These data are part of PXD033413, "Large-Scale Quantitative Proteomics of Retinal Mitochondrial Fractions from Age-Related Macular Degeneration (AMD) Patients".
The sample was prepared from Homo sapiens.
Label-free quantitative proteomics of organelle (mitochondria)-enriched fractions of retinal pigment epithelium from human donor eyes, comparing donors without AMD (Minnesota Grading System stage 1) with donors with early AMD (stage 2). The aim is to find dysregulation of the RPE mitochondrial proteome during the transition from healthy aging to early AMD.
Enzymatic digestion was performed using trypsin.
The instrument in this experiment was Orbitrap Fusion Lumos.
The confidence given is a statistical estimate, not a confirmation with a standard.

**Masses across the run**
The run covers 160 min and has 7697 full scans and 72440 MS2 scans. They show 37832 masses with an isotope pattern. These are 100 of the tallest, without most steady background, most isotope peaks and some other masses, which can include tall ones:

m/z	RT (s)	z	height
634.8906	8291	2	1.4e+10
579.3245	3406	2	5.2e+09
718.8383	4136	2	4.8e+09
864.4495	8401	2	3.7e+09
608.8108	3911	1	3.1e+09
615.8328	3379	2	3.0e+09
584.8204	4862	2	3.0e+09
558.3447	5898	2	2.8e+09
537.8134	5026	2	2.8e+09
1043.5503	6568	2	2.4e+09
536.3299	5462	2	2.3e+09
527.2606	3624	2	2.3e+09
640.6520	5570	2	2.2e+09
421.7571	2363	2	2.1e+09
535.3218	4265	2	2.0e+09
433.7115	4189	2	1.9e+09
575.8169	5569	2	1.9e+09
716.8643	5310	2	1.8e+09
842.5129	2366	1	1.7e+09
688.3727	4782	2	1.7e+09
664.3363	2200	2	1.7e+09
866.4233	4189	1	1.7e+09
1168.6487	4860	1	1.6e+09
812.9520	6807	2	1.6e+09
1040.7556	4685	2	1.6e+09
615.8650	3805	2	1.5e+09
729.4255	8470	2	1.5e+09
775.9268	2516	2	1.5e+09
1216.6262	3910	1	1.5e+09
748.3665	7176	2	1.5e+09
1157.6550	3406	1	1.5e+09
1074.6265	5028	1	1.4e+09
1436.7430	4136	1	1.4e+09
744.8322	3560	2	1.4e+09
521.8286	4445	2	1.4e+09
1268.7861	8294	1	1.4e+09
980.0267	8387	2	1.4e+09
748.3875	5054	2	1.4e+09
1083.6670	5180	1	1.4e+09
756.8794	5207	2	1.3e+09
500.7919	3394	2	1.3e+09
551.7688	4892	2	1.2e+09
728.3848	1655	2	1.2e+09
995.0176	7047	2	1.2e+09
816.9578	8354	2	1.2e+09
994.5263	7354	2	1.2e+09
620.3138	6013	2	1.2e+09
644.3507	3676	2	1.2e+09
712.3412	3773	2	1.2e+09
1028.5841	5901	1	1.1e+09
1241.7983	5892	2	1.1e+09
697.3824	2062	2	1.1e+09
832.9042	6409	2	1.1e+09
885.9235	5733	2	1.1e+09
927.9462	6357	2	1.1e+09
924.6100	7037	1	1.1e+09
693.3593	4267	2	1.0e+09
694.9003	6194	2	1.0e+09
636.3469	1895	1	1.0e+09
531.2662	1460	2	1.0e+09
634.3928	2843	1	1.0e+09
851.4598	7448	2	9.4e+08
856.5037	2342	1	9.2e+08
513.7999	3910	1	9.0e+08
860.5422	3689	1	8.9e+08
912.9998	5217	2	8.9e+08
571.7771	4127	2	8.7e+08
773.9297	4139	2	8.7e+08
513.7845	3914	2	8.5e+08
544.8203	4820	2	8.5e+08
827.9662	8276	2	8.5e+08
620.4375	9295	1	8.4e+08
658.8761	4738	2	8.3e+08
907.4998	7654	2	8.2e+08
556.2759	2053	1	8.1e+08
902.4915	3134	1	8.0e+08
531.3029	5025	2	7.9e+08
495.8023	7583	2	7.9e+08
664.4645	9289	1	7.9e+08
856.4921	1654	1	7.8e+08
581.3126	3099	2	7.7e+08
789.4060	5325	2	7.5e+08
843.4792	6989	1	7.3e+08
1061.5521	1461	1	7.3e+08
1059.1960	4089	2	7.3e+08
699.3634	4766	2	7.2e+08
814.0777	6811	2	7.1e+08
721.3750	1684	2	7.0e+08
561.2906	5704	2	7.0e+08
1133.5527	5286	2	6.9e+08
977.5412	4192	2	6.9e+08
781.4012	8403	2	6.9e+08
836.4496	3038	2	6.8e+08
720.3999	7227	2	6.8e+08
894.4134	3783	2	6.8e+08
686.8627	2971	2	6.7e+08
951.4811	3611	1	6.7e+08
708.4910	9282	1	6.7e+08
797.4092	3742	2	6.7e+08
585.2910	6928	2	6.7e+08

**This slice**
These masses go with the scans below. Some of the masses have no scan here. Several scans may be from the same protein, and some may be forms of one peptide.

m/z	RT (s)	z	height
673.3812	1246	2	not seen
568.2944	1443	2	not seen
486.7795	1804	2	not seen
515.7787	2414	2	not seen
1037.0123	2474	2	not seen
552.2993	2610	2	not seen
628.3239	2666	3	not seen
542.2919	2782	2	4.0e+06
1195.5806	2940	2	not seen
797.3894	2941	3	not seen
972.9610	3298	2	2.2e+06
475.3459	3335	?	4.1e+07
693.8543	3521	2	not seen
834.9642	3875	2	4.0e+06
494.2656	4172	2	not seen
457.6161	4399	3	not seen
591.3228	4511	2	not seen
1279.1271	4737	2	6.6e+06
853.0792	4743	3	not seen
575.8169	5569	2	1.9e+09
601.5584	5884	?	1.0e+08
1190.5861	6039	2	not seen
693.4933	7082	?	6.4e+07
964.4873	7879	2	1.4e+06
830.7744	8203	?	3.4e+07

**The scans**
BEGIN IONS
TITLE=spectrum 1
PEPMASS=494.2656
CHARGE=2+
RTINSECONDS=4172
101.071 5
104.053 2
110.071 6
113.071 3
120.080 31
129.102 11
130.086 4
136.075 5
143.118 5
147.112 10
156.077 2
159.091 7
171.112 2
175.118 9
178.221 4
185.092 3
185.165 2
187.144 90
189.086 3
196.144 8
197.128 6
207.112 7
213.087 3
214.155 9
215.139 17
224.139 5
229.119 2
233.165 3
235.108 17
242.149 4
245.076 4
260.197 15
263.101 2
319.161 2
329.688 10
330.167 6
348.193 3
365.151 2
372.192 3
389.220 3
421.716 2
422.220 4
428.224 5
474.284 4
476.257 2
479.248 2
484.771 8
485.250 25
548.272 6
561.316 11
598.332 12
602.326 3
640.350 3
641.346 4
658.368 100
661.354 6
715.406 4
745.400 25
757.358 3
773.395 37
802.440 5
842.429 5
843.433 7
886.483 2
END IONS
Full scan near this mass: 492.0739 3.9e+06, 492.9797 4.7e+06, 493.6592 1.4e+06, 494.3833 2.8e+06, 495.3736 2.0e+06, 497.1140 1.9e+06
Matches:
1. TLDPSWLR (confidence 0.99)
Peak identities: 658.368 is y5, 187.144 is a2, 773.395 is y6, 215.139 is b2, 561.316 is y4, 329.688 is y5++, 175.118 is y1, 159.091 is imm W, 330.167 is b3, 197.128 is b2-H2O, 474.284 is y3, 641.346 is y5-NH3, 185.092 is internal-PS, 213.087 is internal-DP, 886.483 is y7, 229.119 is internal-LD

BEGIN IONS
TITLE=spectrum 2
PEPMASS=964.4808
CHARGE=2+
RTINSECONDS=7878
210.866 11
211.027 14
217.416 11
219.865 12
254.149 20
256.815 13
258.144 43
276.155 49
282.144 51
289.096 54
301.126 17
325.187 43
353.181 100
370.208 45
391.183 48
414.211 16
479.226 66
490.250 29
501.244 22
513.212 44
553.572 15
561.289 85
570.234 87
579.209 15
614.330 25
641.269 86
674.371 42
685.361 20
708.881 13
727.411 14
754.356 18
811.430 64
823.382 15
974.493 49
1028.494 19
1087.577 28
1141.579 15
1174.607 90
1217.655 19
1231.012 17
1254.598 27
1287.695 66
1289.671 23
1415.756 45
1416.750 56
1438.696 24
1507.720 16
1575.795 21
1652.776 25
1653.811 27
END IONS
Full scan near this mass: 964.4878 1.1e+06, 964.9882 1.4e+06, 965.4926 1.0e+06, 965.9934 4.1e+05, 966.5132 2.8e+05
Matches:
1. (-17.03)-QGLAC(+57.02)GALSLYHIAVDEK (confidence 0.99)
Peak identities: 353.181 is b4, 1174.607 is y10, 570.234 is b6, 641.269 is b7, 561.289 is y5, 1287.695 is y11, 811.430 is y7, 1416.750 is y13 M+1, 289.096 is internal-AC(+57.02)G, 282.144 is b3, 276.155 is y2, 974.493 is y8, 391.183 is y3, 1415.756 is y13, 513.212 is b5, 258.144 is y2-H2O, 325.187 is a4, 674.371 is y6, 490.250 is y4, 1087.577 is y9, 1254.598 is b12, 501.244 is internal-SLYH, 1575.795 is y14, 254.149 is a3, 754.356 is b8, 414.211 is internal-LYH, 823.382 is b9-H2O

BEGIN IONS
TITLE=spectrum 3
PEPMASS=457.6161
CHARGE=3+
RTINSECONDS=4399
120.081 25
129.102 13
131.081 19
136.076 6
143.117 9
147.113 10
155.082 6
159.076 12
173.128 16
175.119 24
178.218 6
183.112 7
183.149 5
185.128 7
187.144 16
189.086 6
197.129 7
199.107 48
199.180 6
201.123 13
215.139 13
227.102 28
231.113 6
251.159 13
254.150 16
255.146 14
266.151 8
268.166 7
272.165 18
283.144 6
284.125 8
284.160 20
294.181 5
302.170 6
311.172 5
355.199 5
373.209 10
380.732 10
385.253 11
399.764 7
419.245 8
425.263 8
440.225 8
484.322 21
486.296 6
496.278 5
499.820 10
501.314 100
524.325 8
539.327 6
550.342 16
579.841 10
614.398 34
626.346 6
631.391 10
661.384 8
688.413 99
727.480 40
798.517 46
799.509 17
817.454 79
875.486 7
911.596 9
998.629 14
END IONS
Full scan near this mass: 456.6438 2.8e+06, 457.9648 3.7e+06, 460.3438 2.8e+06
Matches:
1. GTLTSLALLPTKR (confidence 0.99)
Peak identities: 501.314 is y4, 798.517 is y7, 727.480 is y6, 614.398 is y5, 175.119 is y1, 284.160 is internal-LTS-H2O, 131.081 is a2, 254.150 is b3-H2O, 550.342 is y10++, 998.629 is y9, 251.159 is y4++, 159.076 is b2, 499.820 is y9++, 373.209 is b4, 911.596 is y8, 399.764 is y7++, 626.346 is b7-H2O, 302.170 is internal-LTS, 355.199 is b4-H2O

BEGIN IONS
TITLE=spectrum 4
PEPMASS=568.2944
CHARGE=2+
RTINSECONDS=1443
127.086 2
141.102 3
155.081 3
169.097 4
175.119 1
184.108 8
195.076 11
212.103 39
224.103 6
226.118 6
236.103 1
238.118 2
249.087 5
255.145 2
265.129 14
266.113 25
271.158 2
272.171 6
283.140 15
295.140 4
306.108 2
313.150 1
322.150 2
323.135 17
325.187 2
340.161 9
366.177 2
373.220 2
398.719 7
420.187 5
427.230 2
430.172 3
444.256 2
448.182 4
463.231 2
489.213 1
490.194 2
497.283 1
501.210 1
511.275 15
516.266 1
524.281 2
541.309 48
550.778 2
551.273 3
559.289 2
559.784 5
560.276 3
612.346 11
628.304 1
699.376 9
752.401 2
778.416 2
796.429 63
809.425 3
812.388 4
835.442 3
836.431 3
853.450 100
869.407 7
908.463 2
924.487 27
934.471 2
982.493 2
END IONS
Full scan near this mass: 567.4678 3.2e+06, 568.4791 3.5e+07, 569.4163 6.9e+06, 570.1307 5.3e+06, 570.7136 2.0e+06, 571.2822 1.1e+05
Matches:
1. NPAGPSAPATPR (confidence 0.99)
Peak identities: 853.450 is y9, 796.429 is y8, 541.309 is y5, 212.103 is b2, 924.487 is y10, 266.113 is b3-NH3, 323.135 is b4-NH3, 283.140 is b3, 511.275 is y11++, 265.129 is b3-H2O, 612.346 is y6, 195.076 is b2-NH3, 340.161 is b4, 699.376 is y7, 184.108 is a2, 398.719 is y8++, 272.171 is y2, 226.118 is internal-PAG, 559.784 is precursor-NH3++, 420.187 is b5-NH3, 169.097 is internal-PA, 141.102 is internal-PA-CO, 835.442 is y9-H2O, 836.431 is y9-NH3, 155.081 is internal-GP, 255.145 is a3, 427.230 is y9++, 127.086 is internal-GP-CO, 778.416 is y8-H2O, 373.220 is y3, 322.150 is b4-H2O, 559.289 is precursor-H2O++, 524.281 is y5-NH3, 444.256 is y4, 313.150 is internal-AGPS, 175.119 is y1

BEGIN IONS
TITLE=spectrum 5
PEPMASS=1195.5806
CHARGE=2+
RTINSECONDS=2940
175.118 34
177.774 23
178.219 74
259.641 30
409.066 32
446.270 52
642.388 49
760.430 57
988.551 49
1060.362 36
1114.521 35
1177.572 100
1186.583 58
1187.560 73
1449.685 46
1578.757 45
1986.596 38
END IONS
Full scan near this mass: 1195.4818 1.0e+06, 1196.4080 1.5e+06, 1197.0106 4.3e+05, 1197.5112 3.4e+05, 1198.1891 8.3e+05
Matches:
1. EKDLAQQQMQSDLDKADLSAR (confidence 0.90)
Peak identities: 1186.583 is precursor-H2O++, 760.430 is y7, 446.270 is y4, 988.551 is y9, 1449.685 is y13, 175.118 is y1

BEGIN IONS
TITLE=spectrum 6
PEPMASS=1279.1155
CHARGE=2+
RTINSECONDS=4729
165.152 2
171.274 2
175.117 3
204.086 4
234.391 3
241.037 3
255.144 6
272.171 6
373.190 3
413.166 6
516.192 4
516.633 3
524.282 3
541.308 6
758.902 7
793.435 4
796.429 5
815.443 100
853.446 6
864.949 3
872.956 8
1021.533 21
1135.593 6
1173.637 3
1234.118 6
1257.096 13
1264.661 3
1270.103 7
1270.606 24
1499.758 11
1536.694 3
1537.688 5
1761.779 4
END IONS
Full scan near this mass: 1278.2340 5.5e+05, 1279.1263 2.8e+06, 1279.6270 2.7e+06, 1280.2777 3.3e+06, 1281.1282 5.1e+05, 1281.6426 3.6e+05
Compared with scan 4, this peptide measures about 1421.64 Da heavier. Recurring here: scan 4's y1, y2, y5, y8 and y9. Shifted by that mass: scan 4's b4 to 1761.779 (b16 here).
Matches:
1. (-17.03)-QLMC(+57.02)PAEDLPQRNPAGPSAPATPR (confidence 0.90)
Peak identities: 815.443 is y16++, 1270.606 is precursor-NH3++, 1021.533 is y11, 1499.758 is y15-NH3, 872.956 is y17++, 758.902 is y15++, 1270.103 is precursor-H2O++, 413.166 is internal-PAED, 853.446 is y9, 541.308 is y5, 255.144 is y2-NH3, 1135.593 is y12, 272.171 is y2, 796.429 is y8, 1537.688 is b13 M+1, 1761.779 is b16, 516.192 is b4, 1536.694 is b13, 524.282 is y5-NH3, 175.117 is y1

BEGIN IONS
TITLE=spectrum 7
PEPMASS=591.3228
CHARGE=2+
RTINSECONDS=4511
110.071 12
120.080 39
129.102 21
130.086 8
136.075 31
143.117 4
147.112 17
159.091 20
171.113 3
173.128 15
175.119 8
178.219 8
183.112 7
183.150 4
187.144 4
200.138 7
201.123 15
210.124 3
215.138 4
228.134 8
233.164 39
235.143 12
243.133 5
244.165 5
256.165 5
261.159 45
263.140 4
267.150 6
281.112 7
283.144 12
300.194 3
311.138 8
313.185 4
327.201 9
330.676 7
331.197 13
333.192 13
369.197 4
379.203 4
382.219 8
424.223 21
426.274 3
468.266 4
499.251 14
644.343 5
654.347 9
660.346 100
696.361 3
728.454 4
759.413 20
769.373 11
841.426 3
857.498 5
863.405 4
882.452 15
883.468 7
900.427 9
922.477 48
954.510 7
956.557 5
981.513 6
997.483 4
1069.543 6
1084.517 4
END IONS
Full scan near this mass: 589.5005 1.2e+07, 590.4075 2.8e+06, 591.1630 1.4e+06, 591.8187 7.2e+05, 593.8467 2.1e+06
Matches:
1. SLVLDWVHGR (confidence 0.99)
Peak identities: 159.091 is imm W, 882.452 is y7, 201.123 is b2, 173.128 is a2, 110.071 is imm H, 769.373 is y6, 654.347 is y5, 175.119 is y1, 183.112 is b2-H2O, 981.513 is y8, 369.197 is y3, 468.266 is y4, 300.194 is b3, 696.361 is b6-H2O

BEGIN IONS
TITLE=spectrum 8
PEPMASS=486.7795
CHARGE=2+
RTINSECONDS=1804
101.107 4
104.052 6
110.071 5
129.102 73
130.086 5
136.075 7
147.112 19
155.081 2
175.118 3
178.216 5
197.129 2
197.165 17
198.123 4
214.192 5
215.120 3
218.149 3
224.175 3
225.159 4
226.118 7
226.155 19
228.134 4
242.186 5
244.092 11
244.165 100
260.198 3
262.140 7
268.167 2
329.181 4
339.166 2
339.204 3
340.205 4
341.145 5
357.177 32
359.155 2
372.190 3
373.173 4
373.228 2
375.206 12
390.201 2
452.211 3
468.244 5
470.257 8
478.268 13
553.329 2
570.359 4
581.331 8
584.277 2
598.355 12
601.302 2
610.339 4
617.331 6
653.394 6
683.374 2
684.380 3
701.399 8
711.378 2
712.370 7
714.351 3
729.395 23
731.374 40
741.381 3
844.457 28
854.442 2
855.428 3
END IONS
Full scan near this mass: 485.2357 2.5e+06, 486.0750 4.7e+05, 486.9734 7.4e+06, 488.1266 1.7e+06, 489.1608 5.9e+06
Matches:
1. KINELMPK (confidence 0.99)
Peak identities: 244.165 is y2, 129.102 is y1-H2O, 731.374 is y6, 357.177 is internal-INE, 844.457 is y7, 729.395 is b6, 226.155 is y2-H2O, 147.112 is y1, 478.268 is precursor-NH3++, 598.355 is b5, 375.206 is y3, 244.092 is internal-NE, 701.399 is a6, 470.257 is internal-INEL, 581.331 is b5-NH3, 712.370 is b6-NH3, 617.331 is y5, 104.052 is imm M, 130.086 is y1-NH3, 214.192 is a2, 468.244 is b4-NH3, 242.186 is b2, 101.107 is a1, 228.134 is internal-IN, 225.159 is b2-NH3, 570.359 is a5, 339.204 is b3-NH3, 714.351 is y6-NH3, 224.175 is b2-H2O, 339.166 is internal-INE-H2O, 711.378 is b6-H2O

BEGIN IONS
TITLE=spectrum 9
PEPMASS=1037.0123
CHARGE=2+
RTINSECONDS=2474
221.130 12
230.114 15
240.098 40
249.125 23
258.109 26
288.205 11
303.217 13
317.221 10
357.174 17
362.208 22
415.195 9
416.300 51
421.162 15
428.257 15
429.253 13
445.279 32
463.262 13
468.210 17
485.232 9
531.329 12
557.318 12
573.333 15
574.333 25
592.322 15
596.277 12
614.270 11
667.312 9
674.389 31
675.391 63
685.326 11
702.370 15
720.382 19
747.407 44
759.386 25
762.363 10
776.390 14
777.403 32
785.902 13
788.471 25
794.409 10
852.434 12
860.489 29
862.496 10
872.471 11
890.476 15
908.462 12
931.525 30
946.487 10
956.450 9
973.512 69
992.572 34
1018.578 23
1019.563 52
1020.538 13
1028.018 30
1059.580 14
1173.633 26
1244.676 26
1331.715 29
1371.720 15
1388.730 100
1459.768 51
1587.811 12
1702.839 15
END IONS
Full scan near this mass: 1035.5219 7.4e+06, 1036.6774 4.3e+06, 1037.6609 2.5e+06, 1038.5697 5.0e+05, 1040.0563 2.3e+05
Matches:
1. EQLDQAGSANQALSEDIRK (confidence 0.99)
Peak identities: 1388.730 is y13, 416.300 is y3, 1459.768 is y14, 747.407 is y6, 240.098 is b2-H2O, 931.525 is y8, 1028.018 is precursor-H2O++, 1331.715 is y12, 860.489 is y7, 258.109 is b2, 1173.633 is y10, 1244.676 is y11, 468.210 is b4-H2O, 1702.839 is y16, 230.114 is a2, 1371.720 is y13-NH3, 1059.580 is y9, 303.217 is y2, 785.902 is y15-NH3++, 531.329 is y4, 596.277 is b5-H2O, 908.462 is y17++, 1587.811 is y15, 685.326 is b6, 614.270 is b5, 794.409 is y15++, 667.312 is b6-H2O

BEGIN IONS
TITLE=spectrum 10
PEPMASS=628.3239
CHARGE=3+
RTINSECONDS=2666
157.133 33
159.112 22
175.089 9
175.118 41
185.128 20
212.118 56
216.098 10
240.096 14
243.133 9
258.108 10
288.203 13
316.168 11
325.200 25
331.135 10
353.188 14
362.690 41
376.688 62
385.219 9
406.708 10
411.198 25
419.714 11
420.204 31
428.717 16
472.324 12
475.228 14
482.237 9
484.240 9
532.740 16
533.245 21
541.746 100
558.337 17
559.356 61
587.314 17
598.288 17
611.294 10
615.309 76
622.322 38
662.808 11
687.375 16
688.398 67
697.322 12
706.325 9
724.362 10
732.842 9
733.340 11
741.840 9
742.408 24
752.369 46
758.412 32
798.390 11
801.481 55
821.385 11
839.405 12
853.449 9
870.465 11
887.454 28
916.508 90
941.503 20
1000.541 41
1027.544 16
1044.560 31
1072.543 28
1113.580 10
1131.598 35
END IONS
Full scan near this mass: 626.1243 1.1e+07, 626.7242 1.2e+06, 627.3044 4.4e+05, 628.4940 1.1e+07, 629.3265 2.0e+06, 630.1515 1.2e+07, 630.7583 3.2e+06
Matches:
1. LRDTEHSQDLESALIR (confidence 0.99)
Peak identities: 541.746 is b9++, 916.508 is y8, 615.309 is b5, 688.398 is y6, 376.688 is b6++, 559.356 is y5, 801.481 is y7, 752.369 is b6, 175.118 is y1, 622.322 is precursor-H2O+++, 1131.598 is y10, 1044.560 is y9, 420.204 is b7++, 411.198 is b7-H2O++, 533.245 is b9-H2O++ M+1, 587.314 is a5, 598.288 is b10++, 532.740 is b9-H2O++, 1027.544 is y9-NH3, 475.228 is b8-H2O++, 288.203 is y2, 839.405 is b7, 697.322 is b12-H2O++, 472.324 is y4, 821.385 is b7-H2O, 662.808 is b11++, 798.390 is b14++, 733.340 is b13-H2O++ M+1, 216.098 is internal-SQ, 1113.580 is y10-H2O, 385.219 is b3, 741.840 is b13++, 243.133 is internal-LE, 732.842 is b13-H2O++, 706.325 is b12++
Probable second peptide in the scan: AIMAQLPQEQK/2 at m/z 628.83, with 185.128 is b2, 316.168 is b3, 742.408 is y6, 870.465 is y7, 941.503 is y8, 1072.543 is y9

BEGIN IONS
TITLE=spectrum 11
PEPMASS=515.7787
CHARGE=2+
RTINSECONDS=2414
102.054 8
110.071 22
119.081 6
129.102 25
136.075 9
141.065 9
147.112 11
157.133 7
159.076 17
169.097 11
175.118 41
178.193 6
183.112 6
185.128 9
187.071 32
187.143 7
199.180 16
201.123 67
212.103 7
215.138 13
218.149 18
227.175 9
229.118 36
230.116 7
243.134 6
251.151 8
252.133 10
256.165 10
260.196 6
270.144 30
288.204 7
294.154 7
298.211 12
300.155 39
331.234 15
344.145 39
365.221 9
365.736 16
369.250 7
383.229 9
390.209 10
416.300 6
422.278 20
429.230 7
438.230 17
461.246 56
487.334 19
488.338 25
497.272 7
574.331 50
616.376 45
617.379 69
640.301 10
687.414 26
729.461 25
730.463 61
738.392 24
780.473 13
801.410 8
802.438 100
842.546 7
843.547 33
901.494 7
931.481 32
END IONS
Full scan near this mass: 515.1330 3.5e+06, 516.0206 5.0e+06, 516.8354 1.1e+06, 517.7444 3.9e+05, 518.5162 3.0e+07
Matches:
1. VEDLLAQSR (confidence 0.99)
Peak identities: 802.438 is y7, 201.123 is a2, 461.246 is y4, 574.331 is y5, 175.118 is y1, 344.145 is b3, 229.118 is b2, 931.481 is y8, 687.414 is y6, 298.211 is internal-LLA, 390.209 is y3, 102.054 is imm E
Probable second peptide in the scan: GELLEAIKR/2 at m/z 514.81, with 187.071 is b2, 300.155 is b3, 416.300 is y3, 487.334 is y4, 616.376 is y5, 729.461 is y6, 842.546 is y7

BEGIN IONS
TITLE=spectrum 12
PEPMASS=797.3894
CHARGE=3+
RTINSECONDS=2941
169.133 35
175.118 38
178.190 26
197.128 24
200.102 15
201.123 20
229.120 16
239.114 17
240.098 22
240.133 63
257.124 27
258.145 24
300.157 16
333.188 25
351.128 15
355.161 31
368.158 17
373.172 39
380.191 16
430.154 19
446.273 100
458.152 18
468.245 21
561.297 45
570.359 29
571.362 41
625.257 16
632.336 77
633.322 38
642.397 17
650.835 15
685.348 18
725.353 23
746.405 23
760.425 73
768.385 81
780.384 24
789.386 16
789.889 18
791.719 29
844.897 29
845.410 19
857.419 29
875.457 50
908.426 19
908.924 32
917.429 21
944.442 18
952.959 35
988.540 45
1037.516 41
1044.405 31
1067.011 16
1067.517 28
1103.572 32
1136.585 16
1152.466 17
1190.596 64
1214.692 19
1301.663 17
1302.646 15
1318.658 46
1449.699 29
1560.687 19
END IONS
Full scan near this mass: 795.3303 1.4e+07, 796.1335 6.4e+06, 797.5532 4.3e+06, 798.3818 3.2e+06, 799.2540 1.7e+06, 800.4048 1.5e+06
Same neutral mass as scan 5, in a different charge state and at about the same time. Recurring here: scan 5's y1, y4, y7, y9 and y13.
Matches:
1. EKDLAQQQMQSDLDKADLSAR (confidence 0.99)
Peak identities: 446.273 is y4, 632.336 is y6, 760.425 is y7, 1190.596 is y11, 240.133 is b2-H2O, 875.457 is y8, 1318.658 is y12, 988.540 is y9, 561.297 is y5, 373.172 is b3, 175.118 is y1, 952.959 is y17++, 908.924 is y16-NH3++, 1103.572 is y10, 355.161 is b3-H2O, 844.897 is y15-NH3++, 1449.699 is y13, 791.719 is precursor-NH3+++, 1067.517 is y19++ M+1, 257.124 is internal-QQ, 333.188 is y3, 780.384 is y14-H2O++, 258.145 is b2, 725.353 is y13++, 468.245 is b4-H2O, 917.429 is y16++, 201.123 is internal-LS, 908.426 is y16-H2O++, 789.889 is y14++ M+1, 685.348 is b6, 944.442 is y17-NH3++, 229.120 is internal-DL, 789.386 is y14++, 1067.011 is y19++, 300.157 is internal-DLA, 650.835 is y12-H2O++, 200.102 is internal-AQ

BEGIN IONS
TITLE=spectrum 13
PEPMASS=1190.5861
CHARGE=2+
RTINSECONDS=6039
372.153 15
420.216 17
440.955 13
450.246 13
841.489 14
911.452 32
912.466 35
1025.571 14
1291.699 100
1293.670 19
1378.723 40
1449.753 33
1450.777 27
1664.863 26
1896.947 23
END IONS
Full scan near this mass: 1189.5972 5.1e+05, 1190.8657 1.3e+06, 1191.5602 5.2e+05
Matches:
1. AGDQLGSSSQASPGLLSFSVASASR (confidence 0.90)
Peak identities: 1291.699 is y13, 1378.723 is y14, 1449.753 is y15, 911.452 is y9, 1664.863 is y17, 420.216 is y4, 372.153 is b4

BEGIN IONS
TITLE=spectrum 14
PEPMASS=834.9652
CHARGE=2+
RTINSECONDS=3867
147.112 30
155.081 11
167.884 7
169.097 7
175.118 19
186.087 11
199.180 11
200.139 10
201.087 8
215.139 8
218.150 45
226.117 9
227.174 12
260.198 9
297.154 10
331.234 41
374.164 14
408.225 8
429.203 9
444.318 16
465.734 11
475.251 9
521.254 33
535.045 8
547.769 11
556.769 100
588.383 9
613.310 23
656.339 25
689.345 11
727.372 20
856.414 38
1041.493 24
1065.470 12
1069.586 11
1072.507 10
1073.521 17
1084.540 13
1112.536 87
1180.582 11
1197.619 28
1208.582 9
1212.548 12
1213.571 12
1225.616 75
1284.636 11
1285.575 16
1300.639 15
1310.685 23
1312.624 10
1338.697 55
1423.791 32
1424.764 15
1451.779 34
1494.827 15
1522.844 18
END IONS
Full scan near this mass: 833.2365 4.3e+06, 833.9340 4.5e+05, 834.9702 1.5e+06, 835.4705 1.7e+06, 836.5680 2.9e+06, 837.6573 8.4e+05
Matches:
1. REQLEAEGQALLLAK (confidence 0.99)
Peak identities: 556.769 is b10++, 1112.536 is b10, 1225.616 is b11, 1338.697 is b12, 218.150 is y2, 331.234 is y3, 856.414 is b7, 1451.779 is b13, 521.254 is b9++, 1423.791 is a13, 147.112 is y1, 1197.619 is a11, 656.339 is b5, 1041.493 is b9, 613.310 is b11++, 727.372 is b6, 444.318 is y4, 1494.827 is y14-H2O, 1084.540 is a10, 227.174 is internal-LL, 199.180 is internal-LL-CO, 547.769 is b10-H2O++, 186.087 is internal-GQ, 200.139 is y2-H2O, 1208.582 is b11-NH3, 201.087 is internal-EA

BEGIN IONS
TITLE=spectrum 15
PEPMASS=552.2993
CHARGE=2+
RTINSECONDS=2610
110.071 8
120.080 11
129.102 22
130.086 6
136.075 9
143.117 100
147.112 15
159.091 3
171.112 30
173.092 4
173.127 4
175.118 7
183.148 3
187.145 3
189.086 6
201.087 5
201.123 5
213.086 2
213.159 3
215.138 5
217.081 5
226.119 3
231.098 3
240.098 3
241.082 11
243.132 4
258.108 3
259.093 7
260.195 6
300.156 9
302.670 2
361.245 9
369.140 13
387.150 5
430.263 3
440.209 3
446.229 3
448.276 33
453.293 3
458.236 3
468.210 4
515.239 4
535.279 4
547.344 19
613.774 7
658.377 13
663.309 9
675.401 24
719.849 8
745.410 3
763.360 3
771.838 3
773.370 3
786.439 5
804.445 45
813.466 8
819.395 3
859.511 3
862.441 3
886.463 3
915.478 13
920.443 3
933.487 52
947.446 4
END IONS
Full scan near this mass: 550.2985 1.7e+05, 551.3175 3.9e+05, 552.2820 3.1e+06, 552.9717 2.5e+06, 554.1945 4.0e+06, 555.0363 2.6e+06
Matches:
1. GLEEQVSTLK (confidence 0.99)
Peak identities: 143.117 is a2, 933.487 is y8, 804.445 is y7, 448.276 is y4, 171.112 is b2, 675.401 is y6, 129.102 is y1-H2O, 547.344 is y5, 147.112 is y1, 369.140 is internal-EEQ-H2O, 915.478 is y8-H2O, 658.377 is y6-NH3, 241.082 is internal-EE-H2O, 300.156 is b3, 361.245 is y3, 259.093 is internal-EE, 189.086 is internal-ST, 260.195 is y2, 130.086 is y1-NH3, 215.138 is internal-TL, 786.439 is y7-H2O, 387.150 is internal-EEQ, 243.132 is internal-LE, 231.098 is internal-EE-CO, 258.108 is internal-EQ, 458.236 is y8-H2O++, 240.098 is internal-EQ-H2O, 187.145 is internal-TL-CO, 430.263 is y4-H2O

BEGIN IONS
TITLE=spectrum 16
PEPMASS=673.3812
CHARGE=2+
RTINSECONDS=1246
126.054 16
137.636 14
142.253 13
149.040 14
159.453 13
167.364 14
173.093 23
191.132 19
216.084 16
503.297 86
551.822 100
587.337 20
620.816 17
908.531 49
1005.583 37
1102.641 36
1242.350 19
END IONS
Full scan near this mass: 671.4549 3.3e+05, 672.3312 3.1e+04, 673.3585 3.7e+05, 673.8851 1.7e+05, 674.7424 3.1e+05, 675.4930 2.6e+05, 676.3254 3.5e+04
Matches:
1. TAAPPPKKPEGPR (confidence 0.90)
Peak identities: 551.822 is y10++, 503.297 is y9++, 908.531 is y8, 1005.583 is y9, 1102.641 is y10, 173.093 is b2, 587.337 is y11++

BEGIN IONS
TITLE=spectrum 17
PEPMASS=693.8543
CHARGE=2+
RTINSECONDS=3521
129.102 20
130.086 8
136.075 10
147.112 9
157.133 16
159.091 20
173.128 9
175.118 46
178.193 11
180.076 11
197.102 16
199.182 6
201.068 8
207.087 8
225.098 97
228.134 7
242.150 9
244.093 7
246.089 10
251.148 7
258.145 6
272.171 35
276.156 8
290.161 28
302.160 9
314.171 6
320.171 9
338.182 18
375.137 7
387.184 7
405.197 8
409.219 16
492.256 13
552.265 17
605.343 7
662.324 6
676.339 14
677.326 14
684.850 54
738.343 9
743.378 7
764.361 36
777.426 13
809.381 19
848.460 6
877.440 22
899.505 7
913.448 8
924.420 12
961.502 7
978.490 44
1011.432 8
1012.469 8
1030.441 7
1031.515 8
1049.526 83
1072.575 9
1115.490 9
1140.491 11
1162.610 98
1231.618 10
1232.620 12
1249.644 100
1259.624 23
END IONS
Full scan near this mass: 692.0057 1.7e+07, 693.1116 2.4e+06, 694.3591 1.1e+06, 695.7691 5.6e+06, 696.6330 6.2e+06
Matches:
1. HSLATISLEMER (confidence 0.99)
Peak identities: 1249.644 is y11, 1162.610 is y10, 225.098 is b2, 1049.526 is y9, 684.850 is precursor-H2O++, 175.118 is y1, 978.490 is y8, 764.361 is y6, 877.440 is y7, 338.182 is b3, 409.219 is b4, 197.102 is a2, 677.326 is y5, 492.256 is b5-H2O, 1232.620 is y11-NH3, 320.171 is b3-H2O, 207.087 is b2-H2O, 1031.515 is y9-H2O, 605.343 is b6-H2O

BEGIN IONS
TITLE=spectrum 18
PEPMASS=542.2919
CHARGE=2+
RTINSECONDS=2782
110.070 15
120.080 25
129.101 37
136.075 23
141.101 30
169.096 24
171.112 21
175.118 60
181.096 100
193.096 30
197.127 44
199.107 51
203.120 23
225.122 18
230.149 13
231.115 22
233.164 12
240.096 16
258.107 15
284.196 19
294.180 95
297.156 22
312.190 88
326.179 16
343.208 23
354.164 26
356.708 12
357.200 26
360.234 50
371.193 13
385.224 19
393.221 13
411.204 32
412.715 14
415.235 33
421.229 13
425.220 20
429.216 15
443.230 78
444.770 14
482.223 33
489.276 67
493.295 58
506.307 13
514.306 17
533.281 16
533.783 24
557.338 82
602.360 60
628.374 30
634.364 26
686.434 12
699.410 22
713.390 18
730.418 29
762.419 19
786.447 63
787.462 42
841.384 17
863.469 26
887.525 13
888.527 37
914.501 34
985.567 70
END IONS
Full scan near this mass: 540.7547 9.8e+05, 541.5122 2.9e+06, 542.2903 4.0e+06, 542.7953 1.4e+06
Matches:
1. (-17.03)-QLEQLEGKR (confidence 0.99)
Peak identities: 489.276 is y4, 602.360 is y5, 175.118 is y1, 360.234 is y3, 197.127 is a2, 482.223 is b4, 730.418 is y6, 357.200 is y6-NH3++, 354.164 is b3, 533.783 is precursor-NH3++, 343.208 is y3-NH3, 713.390 is y6-NH3, 225.122 is b2, 533.281 is precursor-H2O++, 371.193 is internal-LEQ, 421.229 is y7-H2O++, 356.708 is y6-H2O++
Probable second peptide in the scan: GYTQQLAFR/2 at m/z 542.28, with 393.221 is y3, 506.307 is y4, 634.364 is y5, 762.419 is y6, 863.469 is y7

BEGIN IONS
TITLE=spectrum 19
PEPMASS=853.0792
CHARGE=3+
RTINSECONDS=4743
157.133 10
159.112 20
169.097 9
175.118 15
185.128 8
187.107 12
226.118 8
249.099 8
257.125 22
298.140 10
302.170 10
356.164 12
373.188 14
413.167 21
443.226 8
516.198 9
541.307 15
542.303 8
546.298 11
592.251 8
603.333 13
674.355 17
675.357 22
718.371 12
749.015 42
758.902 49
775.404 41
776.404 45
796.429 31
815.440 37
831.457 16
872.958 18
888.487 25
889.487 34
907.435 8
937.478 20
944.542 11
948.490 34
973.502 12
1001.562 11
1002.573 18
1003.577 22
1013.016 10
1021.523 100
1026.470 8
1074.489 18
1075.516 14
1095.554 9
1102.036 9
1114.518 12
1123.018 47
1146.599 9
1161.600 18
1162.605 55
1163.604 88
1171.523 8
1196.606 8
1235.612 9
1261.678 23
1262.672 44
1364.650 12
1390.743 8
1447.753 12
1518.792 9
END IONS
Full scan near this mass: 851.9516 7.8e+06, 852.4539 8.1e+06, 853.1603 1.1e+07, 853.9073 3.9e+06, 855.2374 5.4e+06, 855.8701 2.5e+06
Same neutral mass as scan 6, at another charge and at about the same time. Recurring here: scan 6's b4, y1, y5, y8, y15++, y16++ and y17++.
Matches:
1. (-17.03)-QLMC(+57.02)PAEDLPQRNPAGPSAPATPR (confidence 0.90)
Peak identities: 758.902 is y15++, 815.440 is y16++, 796.429 is y8, 413.167 is internal-PAED, 937.478 is y18++, 872.958 is y17++, 541.307 is y5, 175.118 is y1, 356.164 is b3, 1013.016 is y20-NH3++, 298.140 is internal-PAE, 516.198 is b4, 226.118 is internal-PAG
Probable second peptide in the scan: SVAGQVC(+57.02)LITGAGSGLGR/2 at m/z 851.95, with 187.107 is b2, 443.226 is b5, 546.298 is y6, 674.355 is y8, 775.404 is y9, 888.487 is y10, 1161.600 is y12

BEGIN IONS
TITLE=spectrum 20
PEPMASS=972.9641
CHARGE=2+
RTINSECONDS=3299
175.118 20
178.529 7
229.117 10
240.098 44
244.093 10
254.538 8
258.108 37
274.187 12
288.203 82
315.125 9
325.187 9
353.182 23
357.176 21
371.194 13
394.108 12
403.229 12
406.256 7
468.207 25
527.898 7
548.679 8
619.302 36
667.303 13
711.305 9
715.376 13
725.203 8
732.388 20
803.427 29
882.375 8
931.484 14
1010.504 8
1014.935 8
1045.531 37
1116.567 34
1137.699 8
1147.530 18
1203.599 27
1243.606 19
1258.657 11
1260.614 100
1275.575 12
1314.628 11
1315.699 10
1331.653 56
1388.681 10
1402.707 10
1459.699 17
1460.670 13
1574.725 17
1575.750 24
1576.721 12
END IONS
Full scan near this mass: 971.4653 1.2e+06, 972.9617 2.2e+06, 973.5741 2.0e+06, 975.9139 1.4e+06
Against scan 9, this peptide measures about 128.10 Da lighter. Recurring here: that scan's b2. Shifted by that mass: that scan's y2 to 175.118 (y1 here), y3 to 288.203 (y2 here), y4 to 403.229 (y3 here), y6 to 619.302 (y5 here), y7 to 732.388 (y6 here).
Matches:
1. EQLDQAGSANQALSEDIR (confidence 0.99)
Peak identities: 1260.614 is y12, 288.203 is y2, 1331.653 is y13, 240.098 is b2-H2O, 258.108 is b2, 1045.531 is y9, 619.302 is y5, 1116.567 is y10, 803.427 is y7, 1203.599 is y11, 468.207 is b4-H2O, 353.182 is b3-H2O, 357.176 is internal-QLD, 175.118 is y1, 732.388 is y6, 1243.606 is y12-NH3, 1574.725 is y15, 1459.699 is y14, 931.484 is y8, 667.303 is b6-H2O, 371.194 is b3, 403.229 is y3, 1314.628 is y13-NH3, 244.093 is internal-DQ, 229.117 is internal-LD

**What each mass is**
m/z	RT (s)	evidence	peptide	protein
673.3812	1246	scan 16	TAAPPPKKPEGPR	ABCB8
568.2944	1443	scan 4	NPAGPSAPATPR	SLC6A13
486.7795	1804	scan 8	KINELMPK	MANF
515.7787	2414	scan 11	VEDLLAQSR	CROCC
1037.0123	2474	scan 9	EQLDQAGSANQALSEDIRK	CROCC
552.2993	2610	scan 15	GLEEQVSTLK	CROCC
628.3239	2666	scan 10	LRDTEHSQDLESALIR	CROCC
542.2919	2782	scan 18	(-17.03)-QLEQLEGKR	CROCC (or a close relative)
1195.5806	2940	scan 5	EKDLAQQQMQSDLDKADLSAR	CROCC
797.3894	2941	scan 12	EKDLAQQQMQSDLDKADLSAR	CROCC
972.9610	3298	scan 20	EQLDQAGSANQALSEDIR	CROCC
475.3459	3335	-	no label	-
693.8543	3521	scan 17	HSLATISLEMER	CROCC
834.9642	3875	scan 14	REQLEAEGQALLLAK	CROCC
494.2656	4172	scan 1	TLDPSWLR	ABCB8
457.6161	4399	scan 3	GTLTSLALLPTKR	WDR81
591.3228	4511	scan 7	SLVLDWVHGR	WDR81
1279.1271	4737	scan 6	(-17.03)-QLMC(+57.02)PAEDLPQRNPAGPSAPATPR	SLC6A13
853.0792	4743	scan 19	(-17.03)-QLMC(+57.02)PAEDLPQRNPAGPSAPATPR	SLC6A13
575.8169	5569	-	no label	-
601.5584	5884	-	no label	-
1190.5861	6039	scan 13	AGDQLGSSSQASPGLLSFSVASASR	WDR81
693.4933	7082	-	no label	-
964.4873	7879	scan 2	(-17.03)-QGLAC(+57.02)GALSLYHIAVDEK	WDR81
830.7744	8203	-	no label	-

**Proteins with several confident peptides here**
- Scans 1 and 16: 2 peptides of Mitochondrial potassium channel ATP-binding subunit (ABCB8, Q9NUT2). These scans cover residues 540-547 and 717-729 of its 735 residues.
- Scans 2, 3, 7 and 13: 4 peptides of WD repeat-containing protein 81 (WDR81, Q562E7). These scans cover residues 277-294, 347-356, 675-699 and 1914-1926 of its 1941 residues.
- Scans 4, 6 and 19: 2 peptides of Sodium- and chloride-dependent GABA transporter 2 (SLC6A13, Q9NSD5). These scans cover residues 566-589 of its 602 residues.
- Scans 5, 9, 10, 11, 12, 14, 15, 17, 18 and 20: 9 peptides of Rootletin (CROCC, Q5TZA2). These scans cover residues 93-101, 206-221, 241-259, 378-398, 667-675, 927-941, 1083-1094 and 1985-1994 of its 2017 residues. 1 of the peptides could also come from a close relative.